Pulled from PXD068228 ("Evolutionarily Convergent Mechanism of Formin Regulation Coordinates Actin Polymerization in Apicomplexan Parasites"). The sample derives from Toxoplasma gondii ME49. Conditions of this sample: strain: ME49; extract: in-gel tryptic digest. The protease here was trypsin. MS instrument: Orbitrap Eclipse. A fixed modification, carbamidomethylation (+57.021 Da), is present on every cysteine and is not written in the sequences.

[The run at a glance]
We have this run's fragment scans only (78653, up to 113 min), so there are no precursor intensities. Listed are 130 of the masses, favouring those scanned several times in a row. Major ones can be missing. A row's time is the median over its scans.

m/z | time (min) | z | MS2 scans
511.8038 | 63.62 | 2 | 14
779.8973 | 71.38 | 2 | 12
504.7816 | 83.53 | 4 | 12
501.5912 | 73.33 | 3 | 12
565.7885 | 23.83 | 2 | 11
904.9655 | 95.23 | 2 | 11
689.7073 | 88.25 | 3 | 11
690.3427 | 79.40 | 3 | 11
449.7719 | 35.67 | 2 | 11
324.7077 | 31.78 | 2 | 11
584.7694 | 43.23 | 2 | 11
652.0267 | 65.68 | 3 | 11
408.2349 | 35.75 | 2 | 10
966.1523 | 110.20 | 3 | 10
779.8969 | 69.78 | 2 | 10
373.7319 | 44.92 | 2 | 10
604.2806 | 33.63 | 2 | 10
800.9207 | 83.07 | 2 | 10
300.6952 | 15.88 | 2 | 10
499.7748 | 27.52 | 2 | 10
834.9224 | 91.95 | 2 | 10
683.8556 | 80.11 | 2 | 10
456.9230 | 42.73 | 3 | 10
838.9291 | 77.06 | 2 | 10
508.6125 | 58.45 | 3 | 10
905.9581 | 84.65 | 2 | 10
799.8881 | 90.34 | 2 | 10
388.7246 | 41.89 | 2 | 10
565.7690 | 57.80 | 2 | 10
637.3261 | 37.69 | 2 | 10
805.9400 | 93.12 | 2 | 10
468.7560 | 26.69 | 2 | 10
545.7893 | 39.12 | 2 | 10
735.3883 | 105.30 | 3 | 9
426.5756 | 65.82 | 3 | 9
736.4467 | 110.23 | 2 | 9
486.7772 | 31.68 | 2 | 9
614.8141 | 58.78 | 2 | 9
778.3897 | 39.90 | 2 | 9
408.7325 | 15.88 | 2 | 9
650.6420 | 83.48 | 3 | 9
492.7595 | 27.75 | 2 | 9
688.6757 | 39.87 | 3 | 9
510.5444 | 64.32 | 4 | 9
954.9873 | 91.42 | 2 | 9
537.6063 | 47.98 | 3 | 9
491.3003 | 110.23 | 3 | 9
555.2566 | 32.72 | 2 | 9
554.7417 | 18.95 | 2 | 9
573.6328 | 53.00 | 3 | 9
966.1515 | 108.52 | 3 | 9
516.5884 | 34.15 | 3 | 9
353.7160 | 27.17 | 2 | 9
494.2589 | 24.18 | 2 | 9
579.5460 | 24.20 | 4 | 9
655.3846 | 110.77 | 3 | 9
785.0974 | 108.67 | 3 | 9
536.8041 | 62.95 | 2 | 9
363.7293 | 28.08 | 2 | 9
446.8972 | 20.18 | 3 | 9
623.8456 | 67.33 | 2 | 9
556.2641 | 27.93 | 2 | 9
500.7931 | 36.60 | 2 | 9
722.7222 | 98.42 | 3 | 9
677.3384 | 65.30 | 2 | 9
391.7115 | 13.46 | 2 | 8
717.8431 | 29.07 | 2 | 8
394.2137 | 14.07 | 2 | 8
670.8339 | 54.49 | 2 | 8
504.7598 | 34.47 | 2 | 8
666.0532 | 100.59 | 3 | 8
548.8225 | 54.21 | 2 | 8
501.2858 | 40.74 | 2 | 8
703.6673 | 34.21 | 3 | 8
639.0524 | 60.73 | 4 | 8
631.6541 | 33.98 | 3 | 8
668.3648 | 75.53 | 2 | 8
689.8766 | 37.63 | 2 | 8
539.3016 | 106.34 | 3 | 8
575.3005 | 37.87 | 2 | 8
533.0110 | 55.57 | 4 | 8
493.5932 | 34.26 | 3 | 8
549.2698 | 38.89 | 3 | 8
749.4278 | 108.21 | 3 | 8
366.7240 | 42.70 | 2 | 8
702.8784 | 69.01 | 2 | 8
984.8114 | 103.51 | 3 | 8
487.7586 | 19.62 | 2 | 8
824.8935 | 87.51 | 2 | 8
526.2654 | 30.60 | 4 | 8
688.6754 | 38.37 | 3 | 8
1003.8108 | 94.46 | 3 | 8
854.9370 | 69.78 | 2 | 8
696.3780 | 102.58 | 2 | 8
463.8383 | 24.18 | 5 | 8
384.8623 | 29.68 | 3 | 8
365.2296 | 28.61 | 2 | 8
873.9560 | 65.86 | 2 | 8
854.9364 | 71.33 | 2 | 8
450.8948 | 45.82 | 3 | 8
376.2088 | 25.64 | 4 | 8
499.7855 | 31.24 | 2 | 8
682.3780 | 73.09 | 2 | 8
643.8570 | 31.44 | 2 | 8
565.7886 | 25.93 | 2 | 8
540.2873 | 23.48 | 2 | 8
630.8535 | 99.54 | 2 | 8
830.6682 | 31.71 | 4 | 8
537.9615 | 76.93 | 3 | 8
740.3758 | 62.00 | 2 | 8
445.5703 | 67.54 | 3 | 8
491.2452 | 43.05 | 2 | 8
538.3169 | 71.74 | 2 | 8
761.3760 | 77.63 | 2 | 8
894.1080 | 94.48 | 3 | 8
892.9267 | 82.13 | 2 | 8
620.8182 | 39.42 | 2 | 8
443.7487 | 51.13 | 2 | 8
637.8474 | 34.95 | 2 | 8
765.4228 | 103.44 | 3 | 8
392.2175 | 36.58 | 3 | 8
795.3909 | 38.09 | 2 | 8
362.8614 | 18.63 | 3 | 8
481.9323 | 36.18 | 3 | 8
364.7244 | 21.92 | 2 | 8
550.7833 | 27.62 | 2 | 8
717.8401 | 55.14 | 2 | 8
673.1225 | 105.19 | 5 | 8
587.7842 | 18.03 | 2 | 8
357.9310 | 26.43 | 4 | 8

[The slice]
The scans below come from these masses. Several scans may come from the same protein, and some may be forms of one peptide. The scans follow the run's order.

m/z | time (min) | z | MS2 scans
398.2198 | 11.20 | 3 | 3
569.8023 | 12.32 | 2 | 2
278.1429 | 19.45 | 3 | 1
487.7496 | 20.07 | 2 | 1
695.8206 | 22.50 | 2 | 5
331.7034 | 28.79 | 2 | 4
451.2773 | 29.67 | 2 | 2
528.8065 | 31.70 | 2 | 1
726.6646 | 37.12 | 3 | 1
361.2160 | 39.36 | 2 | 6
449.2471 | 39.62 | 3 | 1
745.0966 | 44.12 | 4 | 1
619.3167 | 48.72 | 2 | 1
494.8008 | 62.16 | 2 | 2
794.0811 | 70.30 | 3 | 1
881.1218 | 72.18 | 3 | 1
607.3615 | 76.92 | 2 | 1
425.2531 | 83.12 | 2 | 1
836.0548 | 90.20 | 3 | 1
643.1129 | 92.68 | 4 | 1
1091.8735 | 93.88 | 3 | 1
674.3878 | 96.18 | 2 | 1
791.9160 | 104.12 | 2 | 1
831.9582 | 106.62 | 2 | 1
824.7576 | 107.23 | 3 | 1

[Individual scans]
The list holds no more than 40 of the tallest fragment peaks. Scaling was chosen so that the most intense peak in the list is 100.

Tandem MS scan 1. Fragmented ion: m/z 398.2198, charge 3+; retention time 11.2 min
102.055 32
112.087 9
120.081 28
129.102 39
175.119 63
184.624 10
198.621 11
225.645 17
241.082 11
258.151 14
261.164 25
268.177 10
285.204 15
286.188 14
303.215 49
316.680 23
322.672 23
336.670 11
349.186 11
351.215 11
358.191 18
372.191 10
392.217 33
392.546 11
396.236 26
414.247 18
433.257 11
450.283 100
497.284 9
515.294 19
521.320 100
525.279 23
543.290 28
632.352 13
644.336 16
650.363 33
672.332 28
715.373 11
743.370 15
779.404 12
Ions assigned: 175.119 (y1), 303.215 (y2), 650.363 (y5), 543.290 (b5), 285.204 (y2-H2O), 286.188 (y2-NH3), 414.247 (y3-H2O), 632.352 (y5-H2O), 316.680 (y5-H2O^2), 525.279 (b5-H2O), 392.217 (prec-H2O^3), 392.546 (prec-NH3^3), 102.055 (immonium E), 112.087 (immonium R-NH3), 120.081 (immonium F)
Peptide matches:
- QLMGIFAEKR 0.75
Source protein: Glutaredoxin domain-containing protein (TGME49_238070, A0A125YM83), if the peptide is right

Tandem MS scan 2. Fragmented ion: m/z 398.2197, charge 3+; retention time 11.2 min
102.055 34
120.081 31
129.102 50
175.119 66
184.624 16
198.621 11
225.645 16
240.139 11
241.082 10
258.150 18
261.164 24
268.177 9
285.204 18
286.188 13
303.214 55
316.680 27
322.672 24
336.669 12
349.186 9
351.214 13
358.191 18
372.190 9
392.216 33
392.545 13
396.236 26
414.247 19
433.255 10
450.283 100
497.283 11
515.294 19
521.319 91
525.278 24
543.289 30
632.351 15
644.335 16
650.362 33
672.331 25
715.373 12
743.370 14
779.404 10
Ions assigned: 175.119 (y1), 303.214 (y2), 650.362 (y5), 543.289 (b5), 285.204 (y2-H2O), 286.188 (y2-NH3), 414.247 (y3-H2O), 632.351 (y5-H2O), 316.680 (y5-H2O^2), 525.278 (b5-H2O), 392.216 (prec-H2O^3), 392.545 (prec-NH3^3), 102.055 (immonium E), 120.081 (immonium F)
Peptide matches:
- QLMGIFAEKR 0.50
- RIASDGTVAFR 0.05
More than one sequence is compatible with the scan.
Source protein: Glutaredoxin domain-containing protein (TGME49_238070, A0A125YM83), if the peptide is right

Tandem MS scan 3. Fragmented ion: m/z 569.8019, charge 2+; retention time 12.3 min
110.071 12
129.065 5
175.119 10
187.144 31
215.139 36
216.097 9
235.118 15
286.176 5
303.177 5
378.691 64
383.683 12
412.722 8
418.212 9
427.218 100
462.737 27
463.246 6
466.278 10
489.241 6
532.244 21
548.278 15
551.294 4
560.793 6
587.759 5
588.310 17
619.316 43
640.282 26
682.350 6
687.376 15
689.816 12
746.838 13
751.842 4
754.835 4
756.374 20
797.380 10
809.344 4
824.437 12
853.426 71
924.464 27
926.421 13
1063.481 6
Ions assigned: 175.119 (y1), 303.177 (y2), 489.241 (y4), 588.310 (y5), 687.376 (y6), 824.437 (y7), 412.722 (y7^2), 463.246 (y8^2), 551.294 (b6), 560.793 (prec-H2O^2), 110.071 (immonium H)
Peptide matches:
- AAATHVVGEQR 0.90
Source protein: PHD-finger domain-containing protein (TGME49_234900, S8EZZ6)
Likely also present: TLAPHANSTAR (2+, m/z 569.80): 215.139 (b2), 286.176 (b3), 548.278 (y5), 619.316 (y6), 756.374 (y7), 853.426 (y8), 924.464 (y9)

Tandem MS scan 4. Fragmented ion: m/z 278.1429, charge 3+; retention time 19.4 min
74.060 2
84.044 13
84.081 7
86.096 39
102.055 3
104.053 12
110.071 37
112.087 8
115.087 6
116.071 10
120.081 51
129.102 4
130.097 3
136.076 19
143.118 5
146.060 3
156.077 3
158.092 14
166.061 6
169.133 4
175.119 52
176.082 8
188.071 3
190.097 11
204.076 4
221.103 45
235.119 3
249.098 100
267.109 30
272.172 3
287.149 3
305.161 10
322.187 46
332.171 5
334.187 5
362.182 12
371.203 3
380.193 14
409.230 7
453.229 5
Ions assigned: nothing assigned
Peptide matches: no confident match

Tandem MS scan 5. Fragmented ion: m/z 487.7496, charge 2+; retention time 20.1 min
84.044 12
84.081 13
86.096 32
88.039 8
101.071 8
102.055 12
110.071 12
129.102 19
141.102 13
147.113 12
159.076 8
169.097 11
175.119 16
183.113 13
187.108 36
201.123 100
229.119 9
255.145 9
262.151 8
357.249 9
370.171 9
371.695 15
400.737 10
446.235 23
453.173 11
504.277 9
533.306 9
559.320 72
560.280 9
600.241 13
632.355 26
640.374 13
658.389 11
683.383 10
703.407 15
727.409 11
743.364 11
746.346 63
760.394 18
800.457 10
Ions assigned: 175.119 (y1), 446.235 (y4), 559.320 (y5), 658.389 (y6), 255.145 (y2-NH3), 640.374 (y6-H2O), 727.409 (y7-H2O), 86.096 (immonium L/I), 88.039 (immonium D)
Peptide matches:
- GGDSVLSSPR 0.90
Source protein: PHD-finger domain-containing protein (TGME49_234900, S8EZZ6)

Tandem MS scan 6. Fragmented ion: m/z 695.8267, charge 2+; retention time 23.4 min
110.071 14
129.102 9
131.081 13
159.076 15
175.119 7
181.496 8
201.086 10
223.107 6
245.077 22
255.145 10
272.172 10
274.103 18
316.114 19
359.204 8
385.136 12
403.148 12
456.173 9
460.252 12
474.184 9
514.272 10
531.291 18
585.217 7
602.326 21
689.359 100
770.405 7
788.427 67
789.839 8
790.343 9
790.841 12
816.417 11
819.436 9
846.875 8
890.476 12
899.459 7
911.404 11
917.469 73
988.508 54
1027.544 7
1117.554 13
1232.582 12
Ions assigned: 175.119 (y1), 272.172 (y2), 359.204 (y3), 460.252 (y4), 531.291 (y5), 602.326 (y6), 689.359 (y7), 788.427 (y8), 917.469 (y9), 988.508 (y10), 1117.554 (y11), 1232.582 (y12), 159.076 (b2), 274.103 (b3), 403.148 (b4), 474.184 (b5), 255.145 (y2-NH3), 899.459 (y9-H2O), 385.136 (b4-H2O), 456.173 (b5-H2O), 585.217 (b6-H2O), 131.081 (a2), 201.086 (int(EA)), 245.077 (int(DE)), 316.114 (int(ADE))
Peptide matches:
- SADEAEVSAATSPR 0.99
Source protein: PHD-finger domain-containing protein (TGME49_234900, S8EZZ6)

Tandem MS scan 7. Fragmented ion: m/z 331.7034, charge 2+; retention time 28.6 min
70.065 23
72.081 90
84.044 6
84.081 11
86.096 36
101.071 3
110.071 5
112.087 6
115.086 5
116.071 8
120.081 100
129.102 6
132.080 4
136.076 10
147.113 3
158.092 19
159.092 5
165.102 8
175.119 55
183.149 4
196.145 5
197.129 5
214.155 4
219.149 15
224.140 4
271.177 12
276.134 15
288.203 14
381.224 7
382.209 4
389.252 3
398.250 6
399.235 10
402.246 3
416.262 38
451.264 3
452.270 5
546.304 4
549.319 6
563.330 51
Ions assigned: nothing assigned
Peptide matches: no reliable match

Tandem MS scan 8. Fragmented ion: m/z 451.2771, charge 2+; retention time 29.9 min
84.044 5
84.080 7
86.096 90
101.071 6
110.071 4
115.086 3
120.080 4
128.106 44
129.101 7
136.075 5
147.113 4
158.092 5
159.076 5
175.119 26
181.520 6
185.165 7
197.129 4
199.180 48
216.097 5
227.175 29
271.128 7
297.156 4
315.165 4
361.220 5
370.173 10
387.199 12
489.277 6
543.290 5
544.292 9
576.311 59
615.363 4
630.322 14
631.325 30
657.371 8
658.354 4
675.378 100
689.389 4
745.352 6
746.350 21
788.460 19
Ions assigned: 175.119 (y1), 361.220 (y3), 489.277 (y4), 576.311 (y5), 675.378 (y6), 788.460 (y7), 227.175 (b2), 158.092 (y1-NH3), 657.371 (y6-H2O), 658.354 (y6-NH3), 199.180 (a2), 216.097 (int(SQ)), 297.156 (int(VSQ-H2O)), 315.165 (int(VSQ)), 84.044 (immonium Q-NH3), 86.096 (immonium L/I), 101.071 (immonium Q)
Peptide matches:
- LLVSQVSR 0.99
Source protein: PHD-finger domain-containing protein (TGME49_234900, S8EZZ6)

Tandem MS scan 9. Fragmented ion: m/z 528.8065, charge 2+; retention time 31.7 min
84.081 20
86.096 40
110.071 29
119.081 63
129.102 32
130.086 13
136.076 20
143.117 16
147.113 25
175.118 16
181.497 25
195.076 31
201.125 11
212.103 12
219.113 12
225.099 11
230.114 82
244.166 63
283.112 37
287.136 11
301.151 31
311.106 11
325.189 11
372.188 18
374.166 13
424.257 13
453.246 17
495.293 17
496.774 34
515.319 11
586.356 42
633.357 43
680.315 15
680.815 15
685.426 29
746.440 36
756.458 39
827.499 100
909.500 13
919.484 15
Ions assigned: 147.113 (y1), 244.166 (y2), 515.319 (y5), 586.356 (y6), 685.426 (y7), 756.458 (y8), 827.499 (y9), 230.114 (b2), 301.151 (b3), 372.188 (b4), 129.102 (y1-H2O), 130.086 (y1-NH3), 212.103 (b2-H2O), 453.246 (b5-H2O), 201.125 (int(SL)), 84.081 (immonium K-NH3), 86.096 (immonium L/I)
Peptide matches:
- TQAAVAASLPK 0.99
Source protein: PHD-finger domain-containing protein (TGME49_234900, S8EZZ6)

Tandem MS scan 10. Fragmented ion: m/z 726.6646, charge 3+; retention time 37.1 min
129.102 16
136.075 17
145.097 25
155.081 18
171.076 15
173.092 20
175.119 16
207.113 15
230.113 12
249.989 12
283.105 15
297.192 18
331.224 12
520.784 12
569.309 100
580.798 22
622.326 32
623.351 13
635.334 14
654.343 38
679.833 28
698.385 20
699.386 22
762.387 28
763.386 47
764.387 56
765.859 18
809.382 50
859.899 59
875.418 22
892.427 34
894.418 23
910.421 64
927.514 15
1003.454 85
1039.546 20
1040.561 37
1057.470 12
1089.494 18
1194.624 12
Ions assigned: 175.119 (y1), 331.224 (y2), 622.326 (y10^2), 679.833 (y11^2), 765.859 (y13^2), 809.382 (y14^2), 859.899 (y15^2), 910.421 (y16^2), 1003.454 (y18^2), 173.092 (b2), 230.113 (b3), 155.081 (b2-H2O), 145.097 (a2), 1089.494 (prec^2)
Peptide matches:
- TAGETTSGDDLSEEVEPERR 0.99
Source protein: PHD-finger domain-containing protein (TGME49_234900, S8EZZ6)

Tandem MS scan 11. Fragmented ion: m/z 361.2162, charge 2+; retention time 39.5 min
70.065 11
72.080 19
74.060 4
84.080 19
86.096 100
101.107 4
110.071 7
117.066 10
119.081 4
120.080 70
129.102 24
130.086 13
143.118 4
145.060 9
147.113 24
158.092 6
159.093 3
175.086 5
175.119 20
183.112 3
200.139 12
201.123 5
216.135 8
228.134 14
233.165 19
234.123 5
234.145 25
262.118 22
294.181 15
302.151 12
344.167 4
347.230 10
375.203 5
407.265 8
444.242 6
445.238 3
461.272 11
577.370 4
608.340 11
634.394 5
Ions assigned: 147.113 (y1), 294.181 (y2), 407.265 (y3), 577.370 (y5), 634.394 (y6), 145.060 (b2), 129.102 (y1-H2O), 130.086 (y1-NH3), 117.066 (a2), 228.134 (int(GGL)), 84.080 (immonium K-NH3), 86.096 (immonium L/I), 101.107 (immonium K), 120.080 (immonium F)
Peptide matches:
- SGGLLFK 0.80
Source protein: PHD-finger domain-containing protein (TGME49_234900, S8EZZ6), if the peptide is right

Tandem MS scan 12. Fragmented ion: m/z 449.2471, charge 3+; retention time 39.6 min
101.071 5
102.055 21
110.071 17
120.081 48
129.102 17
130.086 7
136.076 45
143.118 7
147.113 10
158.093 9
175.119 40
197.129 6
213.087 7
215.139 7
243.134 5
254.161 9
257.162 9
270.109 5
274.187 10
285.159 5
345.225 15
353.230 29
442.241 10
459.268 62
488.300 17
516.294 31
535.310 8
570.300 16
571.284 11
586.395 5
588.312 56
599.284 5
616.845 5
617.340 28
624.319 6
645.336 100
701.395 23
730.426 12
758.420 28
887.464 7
Ions assigned: 175.119 (y1), 274.187 (y2), 345.225 (y3), 459.268 (y4), 588.312 (y5), 701.395 (y6), 254.161 (b2), 353.230 (b3), 516.294 (b4), 645.336 (b5), 758.420 (b6), 887.464 (b7), 158.093 (y1-NH3), 257.162 (y2-NH3), 442.241 (y4-NH3), 570.300 (y5-H2O), 571.284 (y5-NH3), 488.300 (a4), 617.340 (a5), 730.426 (a6), 197.129 (int(PV)), 215.139 (int(EL-CO)), 243.134 (int(EL)), 102.055 (immonium E), 136.076 (immonium Y)
Peptide matches:
- RPVYELENAVR 0.99
Source protein: Uncharacterized protein (TGME49_225360, S8F0P5)

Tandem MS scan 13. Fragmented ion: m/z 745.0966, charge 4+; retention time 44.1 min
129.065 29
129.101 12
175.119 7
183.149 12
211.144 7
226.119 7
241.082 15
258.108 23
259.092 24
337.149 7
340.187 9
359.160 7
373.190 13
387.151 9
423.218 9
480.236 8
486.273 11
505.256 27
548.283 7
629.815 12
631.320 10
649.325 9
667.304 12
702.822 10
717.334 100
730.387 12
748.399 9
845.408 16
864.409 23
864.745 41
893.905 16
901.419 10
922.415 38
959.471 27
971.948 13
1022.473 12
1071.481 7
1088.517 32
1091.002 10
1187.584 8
Ions assigned: 175.119 (y1), 505.256 (y4), 717.334 (y6), 423.218 (y7^2), 959.471 (y8), 480.236 (y8^2), 1088.517 (y9), 1187.584 (y10), 629.815 (y11^2), 893.905 (y17^2), 922.415 (y18^2), 971.948 (y19^2), 1022.473 (y20^2), 1091.002 (y21^2), 864.409 (y25^3), 129.065 (b2), 258.108 (b3), 387.151 (b4), 1071.481 (y9-NH3), 183.149 (int(PI-CO)), 211.144 (int(PI)), 241.082 (int(EE-H2O)), 259.092 (int(EE)), 340.187 (int(EPI)), 548.283 (int(PIEAH)), 649.325 (int(PIEAHT)), 864.745 (y25^3 isotope)
Peptide matches:
- GAEEPIEAHTVGPSDGGDAVENKPDACVR 0.99
Source protein: PHD-finger domain-containing protein (TGME49_234900, S8EZZ6)

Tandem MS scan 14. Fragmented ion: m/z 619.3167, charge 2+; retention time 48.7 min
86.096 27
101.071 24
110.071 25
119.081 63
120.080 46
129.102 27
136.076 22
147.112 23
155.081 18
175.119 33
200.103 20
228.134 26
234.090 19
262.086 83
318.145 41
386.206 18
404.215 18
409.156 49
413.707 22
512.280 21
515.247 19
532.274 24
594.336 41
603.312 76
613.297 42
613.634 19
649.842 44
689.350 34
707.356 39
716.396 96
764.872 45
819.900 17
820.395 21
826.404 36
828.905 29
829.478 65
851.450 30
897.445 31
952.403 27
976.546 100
Ions assigned: 147.112 (y1), 404.215 (y3), 532.274 (y4), 603.312 (y5), 716.396 (y6), 829.478 (y7), 976.546 (y8), 262.086 (b2), 409.156 (b3), 129.102 (y1-H2O), 386.206 (y3-H2O), 515.247 (y4-NH3), 234.090 (a2), 200.103 (int(AQ)), 86.096 (immonium L/I), 101.071 (immonium Q), 120.080 (immonium F)
Peptide matches:
- TCFLLAQQEK 0.99
Source protein: PHD-finger domain-containing protein (TGME49_234900, S8EZZ6)

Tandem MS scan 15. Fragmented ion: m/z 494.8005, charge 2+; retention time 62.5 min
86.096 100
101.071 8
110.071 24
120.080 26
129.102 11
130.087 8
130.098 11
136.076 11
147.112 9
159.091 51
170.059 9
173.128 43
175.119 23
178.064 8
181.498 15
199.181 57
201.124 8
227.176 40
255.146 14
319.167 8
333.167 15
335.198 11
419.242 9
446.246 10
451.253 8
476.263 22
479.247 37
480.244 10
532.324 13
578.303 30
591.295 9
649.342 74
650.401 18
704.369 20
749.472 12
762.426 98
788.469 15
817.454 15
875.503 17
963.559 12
Ions assigned: 175.119 (y1), 578.303 (y4), 649.342 (y5), 762.426 (y6), 875.503 (y7), 227.176 (b2), 199.181 (a2), 86.096 (immonium L/I), 101.071 (immonium Q), 120.080 (immonium F)
Peptide matches:
- LLLAFQQR 0.90
Source protein: Uncharacterized protein (TGME49_225360, S8F0P5)

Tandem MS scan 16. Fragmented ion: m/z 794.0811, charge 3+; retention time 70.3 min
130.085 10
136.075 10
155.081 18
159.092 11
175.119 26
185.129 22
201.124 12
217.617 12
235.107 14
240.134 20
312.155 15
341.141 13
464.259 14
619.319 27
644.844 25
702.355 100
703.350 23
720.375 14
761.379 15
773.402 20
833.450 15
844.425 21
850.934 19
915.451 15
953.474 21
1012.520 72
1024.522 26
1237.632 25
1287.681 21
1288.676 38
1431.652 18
Ions assigned: 175.119 (y1), 702.355 (y8), 773.402 (y9), 844.425 (y10), 915.451 (y11), 1012.520 (y12), 1237.632 (y15), 619.319 (y15^2), 703.350 (y17^2), 850.934 (y20^2), 312.155 (b3), 155.081 (int(PG)), 240.134 (int(APA))
Peptide matches:
- DVPLPASPPTPAPGAPAAAPGSSAAGR 0.90
Source protein: PHD-finger domain-containing protein (TGME49_234900, S8EZZ6)

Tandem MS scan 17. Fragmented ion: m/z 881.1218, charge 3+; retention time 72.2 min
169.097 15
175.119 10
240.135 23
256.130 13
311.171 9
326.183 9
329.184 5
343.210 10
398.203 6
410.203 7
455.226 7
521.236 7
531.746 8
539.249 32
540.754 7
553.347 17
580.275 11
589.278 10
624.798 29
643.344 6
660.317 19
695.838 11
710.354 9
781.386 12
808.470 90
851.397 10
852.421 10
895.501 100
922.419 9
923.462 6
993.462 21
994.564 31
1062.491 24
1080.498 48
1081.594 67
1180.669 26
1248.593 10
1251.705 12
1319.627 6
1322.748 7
Ions assigned: 175.119 (y1), 343.210 (y3), 553.347 (y5), 808.470 (y8), 895.501 (y9), 994.564 (y10), 1081.594 (y11), 1180.669 (y12), 1251.705 (y13), 1322.748 (y14), 410.203 (b5), 539.249 (b6), 851.397 (b10), 922.419 (b11), 993.462 (b12), 1080.498 (b13), 1248.593 (b15), 1319.627 (b16), 326.183 (y3-NH3), 521.236 (b6-H2O), 1062.491 (b13-H2O), 169.097 (int(PA)), 240.135 (int(PAA)), 256.130 (int(PSA)), 311.171 (int(PAAA)), 329.184 (int(AAVS)), 455.226 (int(PSGAAA))
Peptide matches:
- GPPSAEPSGAAASPAAAAVSVSPASPLPAR 0.90
- PGPSAEPSGAAASPAAAAVSVSPASPLPAR 0.05
Two adjacent residues could be the other way round.
Source protein: PHD-finger domain-containing protein (TGME49_234900, S8EZZ6)

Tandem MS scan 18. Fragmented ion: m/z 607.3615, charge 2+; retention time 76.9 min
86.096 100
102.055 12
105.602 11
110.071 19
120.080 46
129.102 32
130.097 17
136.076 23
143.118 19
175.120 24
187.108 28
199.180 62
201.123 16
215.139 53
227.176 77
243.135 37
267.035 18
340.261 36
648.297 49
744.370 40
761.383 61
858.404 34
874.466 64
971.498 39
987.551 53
Ions assigned: 175.120 (y1), 648.297 (y6), 761.383 (y7), 874.466 (y8), 987.551 (y9), 227.176 (b2), 340.261 (b3), 199.180 (a2), 201.123 (int(LS)), 86.096 (immonium L/I)
Peptide matches:
- LILLLSDSSPR 0.99
Source protein: PHD-finger domain-containing protein (TGME49_234900, S8EZZ6)

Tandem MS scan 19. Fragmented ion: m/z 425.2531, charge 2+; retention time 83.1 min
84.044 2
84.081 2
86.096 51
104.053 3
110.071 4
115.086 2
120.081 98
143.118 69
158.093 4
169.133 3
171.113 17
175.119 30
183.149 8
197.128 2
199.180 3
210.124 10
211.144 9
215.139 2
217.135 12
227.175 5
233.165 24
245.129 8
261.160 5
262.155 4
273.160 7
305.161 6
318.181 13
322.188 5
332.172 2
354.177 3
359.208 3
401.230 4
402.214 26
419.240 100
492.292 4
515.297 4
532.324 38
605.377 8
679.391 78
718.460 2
Ions assigned: 175.119 (y1), 322.188 (y2), 419.240 (y3), 532.324 (y4), 679.391 (y5), 171.113 (b2), 318.181 (b3), 158.093 (y1-NH3), 305.161 (y2-NH3), 401.230 (y3-H2O), 402.214 (y3-NH3), 515.297 (y4-NH3), 143.118 (a2), 183.149 (int(LP-CO)), 211.144 (int(LP)), 217.135 (int(PF-CO)), 233.165 (int(LF-CO)), 245.129 (int(PF)), 261.160 (int(LF)), 86.096 (immonium L/I), 120.081 (immonium F)
Peptide matches:
- GLFLPFR 0.90
Source protein: PHD-finger domain-containing protein (TGME49_234900, S8EZZ6)

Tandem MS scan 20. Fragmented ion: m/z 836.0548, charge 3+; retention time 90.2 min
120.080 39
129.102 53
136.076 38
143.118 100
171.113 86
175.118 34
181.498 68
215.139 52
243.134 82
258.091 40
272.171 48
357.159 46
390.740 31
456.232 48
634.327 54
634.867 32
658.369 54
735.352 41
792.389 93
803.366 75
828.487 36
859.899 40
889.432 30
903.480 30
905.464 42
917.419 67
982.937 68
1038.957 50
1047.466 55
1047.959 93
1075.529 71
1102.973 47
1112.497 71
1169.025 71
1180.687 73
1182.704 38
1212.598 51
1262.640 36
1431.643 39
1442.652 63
Ions assigned: 175.118 (y1), 272.171 (y2), 658.369 (y5), 828.487 (y7), 1075.529 (y9), 1212.598 (y10), 1442.652 (y12), 803.366 (y13^2), 859.899 (y14^2), 917.419 (y15^2), 982.937 (y16^2), 1047.466 (y17^2), 171.113 (b2), 1038.957 (y17-NH3^2), 1102.973 (y18-H2O^2), 143.118 (a2), 215.139 (int(LE-CO)), 243.134 (int(LE)), 136.076 (immonium Y), 1047.959 (y17^2 isotope)
Peptide matches:
- AVLEEMDLYDDHSCAVCLLPR 0.99
Source protein: PHD-finger domain-containing protein (TGME49_234900, S8EZZ6)

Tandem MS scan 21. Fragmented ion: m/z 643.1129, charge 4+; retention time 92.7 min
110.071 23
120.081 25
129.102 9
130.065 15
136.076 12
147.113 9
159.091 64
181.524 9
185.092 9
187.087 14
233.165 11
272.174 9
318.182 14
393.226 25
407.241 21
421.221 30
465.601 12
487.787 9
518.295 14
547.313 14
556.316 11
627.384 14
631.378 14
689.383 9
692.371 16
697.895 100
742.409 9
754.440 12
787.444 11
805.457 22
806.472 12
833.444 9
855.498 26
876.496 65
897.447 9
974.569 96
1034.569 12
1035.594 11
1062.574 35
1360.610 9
Ions assigned: 147.113 (y1), 518.295 (y6), 631.378 (y7), 974.569 (y10), 487.787 (y10^2), 556.316 (y11^2), 697.895 (y14^2), 465.601 (y14^3), 754.440 (y15^2), 689.383 (y20^3), 407.241 (b4), 692.371 (b7), 805.457 (b8), 876.496 (b9), 1062.574 (b10), 129.102 (y1-H2O), 547.313 (y11-H2O^2), 787.444 (b8-H2O), 185.092 (int(PS)), 421.221 (int(PSVH)), 110.071 (immonium H), 120.081 (immonium F), 159.091 (immonium W)
Peptide matches:
- VAVHPTSLAWLPSVHPFVLAAGTAK 0.99
Source protein: Uncharacterized protein (TGME49_225360, S8F0P5)

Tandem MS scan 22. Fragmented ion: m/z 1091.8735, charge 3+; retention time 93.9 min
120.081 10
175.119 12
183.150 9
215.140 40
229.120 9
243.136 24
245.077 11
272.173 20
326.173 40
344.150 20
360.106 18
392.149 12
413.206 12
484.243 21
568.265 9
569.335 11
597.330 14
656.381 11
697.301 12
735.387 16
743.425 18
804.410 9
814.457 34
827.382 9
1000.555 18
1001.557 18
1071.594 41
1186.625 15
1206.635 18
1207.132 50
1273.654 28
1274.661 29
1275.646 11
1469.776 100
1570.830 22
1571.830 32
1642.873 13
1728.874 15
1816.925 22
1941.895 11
Ions assigned: 175.119 (y1), 272.173 (y2), 656.381 (y6), 743.425 (y7), 814.457 (y8), 1000.555 (y10), 1071.594 (y11), 1186.625 (y12), 1273.654 (y13), 1469.776 (y15), 735.387 (y15^2), 1570.830 (y16), 1728.874 (y18), 1206.635 (y25^2), 243.136 (b2), 568.265 (b5-H2O), 697.301 (b6-H2O), 215.140 (a2), 229.120 (int(LD)), 245.077 (int(DE)), 326.173 (int(PID)), 344.150 (int(LDD)), 360.106 (int(DDE)), 392.149 (int(DEF)), 413.206 (int(PIDS)), 484.243 (int(PIDSA)), 597.330 (int(PIDSAL)), 120.081 (immonium F), 1001.557 (y10 isotope), 1207.132 (y25^2 isotope), 1274.661 (y13 isotope), 1571.830 (y16 isotope)
Peptide matches:
- ELLDDEFPIDSALSSATPVSDASVASGAQKPR 0.90
Source protein: PHD-finger domain-containing protein (TGME49_234900, S8EZZ6)

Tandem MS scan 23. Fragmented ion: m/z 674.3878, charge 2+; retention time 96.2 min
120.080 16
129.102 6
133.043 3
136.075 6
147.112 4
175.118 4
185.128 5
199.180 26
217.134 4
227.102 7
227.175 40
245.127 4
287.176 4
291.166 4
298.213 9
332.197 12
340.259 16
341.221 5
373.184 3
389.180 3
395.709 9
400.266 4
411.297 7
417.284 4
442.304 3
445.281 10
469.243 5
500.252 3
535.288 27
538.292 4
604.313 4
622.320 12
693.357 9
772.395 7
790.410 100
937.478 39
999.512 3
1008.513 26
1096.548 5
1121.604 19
Ions assigned: 147.112 (y1), 291.166 (y3), 535.288 (y5), 622.320 (y6), 693.357 (y7), 790.410 (y8), 395.709 (y8^2), 937.478 (y9), 469.243 (y9^2), 1008.513 (y10), 1121.604 (y11), 227.175 (b2), 340.259 (b3), 411.297 (b4), 129.102 (y1-H2O), 604.313 (y6-H2O), 772.395 (y8-H2O), 199.180 (a2), 185.128 (int(LA)), 217.134 (int(FP-CO)), 245.127 (int(FP)), 298.213 (int(LLA)), 332.197 (int(LAF)), 389.180 (int(PFSG)), 445.281 (int(LLAF)), 500.252 (int(PASPF)), 120.080 (immonium F)
Peptide matches:
- LLLAFPASPFSGK 0.99
Source protein: PHD-finger domain-containing protein (TGME49_234900, S8EZZ6)

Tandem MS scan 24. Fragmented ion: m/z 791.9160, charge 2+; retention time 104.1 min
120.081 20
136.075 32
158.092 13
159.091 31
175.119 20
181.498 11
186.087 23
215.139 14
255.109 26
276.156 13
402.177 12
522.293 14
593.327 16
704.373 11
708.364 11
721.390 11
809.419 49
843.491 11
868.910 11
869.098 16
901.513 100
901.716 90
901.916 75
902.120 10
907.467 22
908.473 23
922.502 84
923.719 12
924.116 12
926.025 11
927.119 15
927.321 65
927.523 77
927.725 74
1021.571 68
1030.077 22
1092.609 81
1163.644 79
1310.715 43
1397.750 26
Ions assigned: 175.119 (y1), 708.364 (y5), 809.419 (y6), 922.502 (y7), 1021.571 (y8), 1092.609 (y9), 1163.644 (y10), 1310.715 (y11), 1397.750 (y12), 186.087 (b2), 255.109 (b3-H2O), 402.177 (b4-H2O), 158.092 (a2), 215.139 (int(IT)), 120.081 (immonium F), 136.075 (immonium Y)
Peptide matches:
- NASFAAVITQYLER 0.99
Source protein: PHD-finger domain-containing protein (TGME49_234900, S8EZZ6)
Likely also present: VNTNEWLDSDQYWQAFVEK (3+, m/z 791.37): 276.156 (y2), 522.293 (y4), 593.327 (y5), 721.390 (y6), 907.467 (y7)

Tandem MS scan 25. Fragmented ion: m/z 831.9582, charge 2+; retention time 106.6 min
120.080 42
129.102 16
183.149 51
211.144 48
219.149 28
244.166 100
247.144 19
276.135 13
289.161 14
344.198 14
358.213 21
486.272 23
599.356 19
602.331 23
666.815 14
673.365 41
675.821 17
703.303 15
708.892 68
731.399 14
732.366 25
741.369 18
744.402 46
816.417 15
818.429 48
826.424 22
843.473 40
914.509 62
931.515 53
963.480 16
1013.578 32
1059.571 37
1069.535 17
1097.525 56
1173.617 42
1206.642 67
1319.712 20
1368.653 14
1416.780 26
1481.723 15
Ions assigned: 244.166 (y2), 731.399 (y7), 818.429 (y8), 931.515 (y9), 1059.571 (y10), 1206.642 (y11), 1319.712 (y12), 1416.780 (y13), 708.892 (y13^2), 247.144 (b2), 344.198 (b3), 129.102 (y1-H2O), 914.509 (b8-H2O), 219.149 (a2), 183.149 (int(PL-CO)), 211.144 (int(PL)), 276.135 (int(FQ)), 358.213 (int(FPL)), 486.272 (int(PLFQ)), 599.356 (int(PLFQL)), 120.080 (immonium F)
Peptide matches:
- VFPLFQLSSTLADPK 0.99
Source protein: PHD-finger domain-containing protein (TGME49_234900, S8EZZ6)
Likely also present: DGETGSRPPSLPSSLVAVAAALENR (3+, m/z 832.10): 289.161 (y2), 602.331 (y5), 673.365 (y6), 703.303 (b7), 744.402 (y7), 843.473 (y8), 1013.578 (y10), 1097.525 (b11), 1481.723 (b15)

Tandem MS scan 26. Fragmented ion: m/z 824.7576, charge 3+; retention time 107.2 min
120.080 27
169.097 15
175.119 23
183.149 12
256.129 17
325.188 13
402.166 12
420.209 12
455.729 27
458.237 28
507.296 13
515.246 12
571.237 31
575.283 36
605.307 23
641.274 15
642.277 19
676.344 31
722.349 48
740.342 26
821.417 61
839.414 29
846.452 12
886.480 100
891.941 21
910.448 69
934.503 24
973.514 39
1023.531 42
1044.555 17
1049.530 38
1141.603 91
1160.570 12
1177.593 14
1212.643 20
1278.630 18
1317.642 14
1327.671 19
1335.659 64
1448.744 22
Ions assigned: 175.119 (y1), 458.237 (y4), 605.307 (y5), 676.344 (y6), 886.480 (y8), 973.514 (y9), 1044.555 (y10), 1141.603 (y11), 1212.643 (y12), 1327.671 (y13), 891.941 (y18^2), 325.188 (b4-H2O), 256.129 (int(PAS)), 571.237 (int(PGDSVD)), 120.080 (immonium F)
Peptide matches:
- AASLFSLPGDSVDAPASPLAFPGER 0.90
Source protein: PHD-finger domain-containing protein (TGME49_234900, S8EZZ6)

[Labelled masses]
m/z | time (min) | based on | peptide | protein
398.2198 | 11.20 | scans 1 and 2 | QLMGIFAEKR (uncertain) | Glutaredoxin domain-containing protein (A0A125YM83), if the peptide is right
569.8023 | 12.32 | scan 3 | AAATHVVGEQR | PHD-finger domain-containing protein (S8EZZ6)
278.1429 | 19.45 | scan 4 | unlabelled | -
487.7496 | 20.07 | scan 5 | GGDSVLSSPR | PHD-finger domain-containing protein (S8EZZ6)
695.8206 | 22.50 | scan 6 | SADEAEVSAATSPR | PHD-finger domain-containing protein (S8EZZ6)
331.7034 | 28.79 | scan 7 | unlabelled | -
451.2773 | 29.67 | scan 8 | LLVSQVSR | PHD-finger domain-containing protein (S8EZZ6)
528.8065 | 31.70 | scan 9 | TQAAVAASLPK | PHD-finger domain-containing protein (S8EZZ6)
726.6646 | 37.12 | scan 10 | TAGETTSGDDLSEEVEPERR | PHD-finger domain-containing protein (S8EZZ6)
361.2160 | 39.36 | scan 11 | SGGLLFK (uncertain) | PHD-finger domain-containing protein (S8EZZ6), if the peptide is right
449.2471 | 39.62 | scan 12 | RPVYELENAVR | Uncharacterized protein (S8F0P5)
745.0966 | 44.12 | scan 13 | GAEEPIEAHTVGPSDGGDAVENKPDACVR | PHD-finger domain-containing protein (S8EZZ6)
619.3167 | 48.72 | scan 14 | TCFLLAQQEK | PHD-finger domain-containing protein (S8EZZ6)
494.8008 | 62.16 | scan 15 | LLLAFQQR | Uncharacterized protein (S8F0P5)
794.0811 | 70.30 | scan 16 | DVPLPASPPTPAPGAPAAAPGSSAAGR | PHD-finger domain-containing protein (S8EZZ6)
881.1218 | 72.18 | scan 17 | GPPSAEPSGAAASPAAAAVSVSPASPLPAR | PHD-finger domain-containing protein (S8EZZ6)
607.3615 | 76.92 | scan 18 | LILLLSDSSPR | PHD-finger domain-containing protein (S8EZZ6)
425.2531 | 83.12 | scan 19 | GLFLPFR | PHD-finger domain-containing protein (S8EZZ6)
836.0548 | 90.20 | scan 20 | AVLEEMDLYDDHSCAVCLLPR | PHD-finger domain-containing protein (S8EZZ6)
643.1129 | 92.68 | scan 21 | VAVHPTSLAWLPSVHPFVLAAGTAK | Uncharacterized protein (S8F0P5)
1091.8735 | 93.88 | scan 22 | ELLDDEFPIDSALSSATPVSDASVASGAQKPR | PHD-finger domain-containing protein (S8EZZ6)
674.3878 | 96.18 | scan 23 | LLLAFPASPFSGK | PHD-finger domain-containing protein (S8EZZ6)
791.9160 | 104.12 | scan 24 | NASFAAVITQYLER | PHD-finger domain-containing protein (S8EZZ6)
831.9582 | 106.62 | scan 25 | VFPLFQLSSTLADPK | PHD-finger domain-containing protein (S8EZZ6)
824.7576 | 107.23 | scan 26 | AASLFSLPGDSVDAPASPLAFPGER | PHD-finger domain-containing protein (S8EZZ6)

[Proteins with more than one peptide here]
- Scans 3, 5, 6, 8, 9, 10, 13, 14, 16, 17, 18, 19, 20, 22, 23, 24, 25 and 26: 18 peptides of PHD-finger domain-containing protein (TGME49_234900, S8EZZ6). These scans cover residues 2034-2058, 2218-2232, 2528-2554, 2621-2630, 2670-2682, 2866-2895, 3090-3096, 3186-3196, 3553-3573, 3702-3721, 3869-3882, 4046-4053, 4067-4098, 4192-4202, 4207-4235, 4326-4335, 4434-4447 and 4518-4528 of its 4669 residues. Scan 11 may belong here too.
- Scans 12, 15 and 21: 3 peptides of Uncharacterized protein (TGME49_225360, S8F0P5). These scans cover residues 350-374, 387-397 and 595-602 of its 756 residues.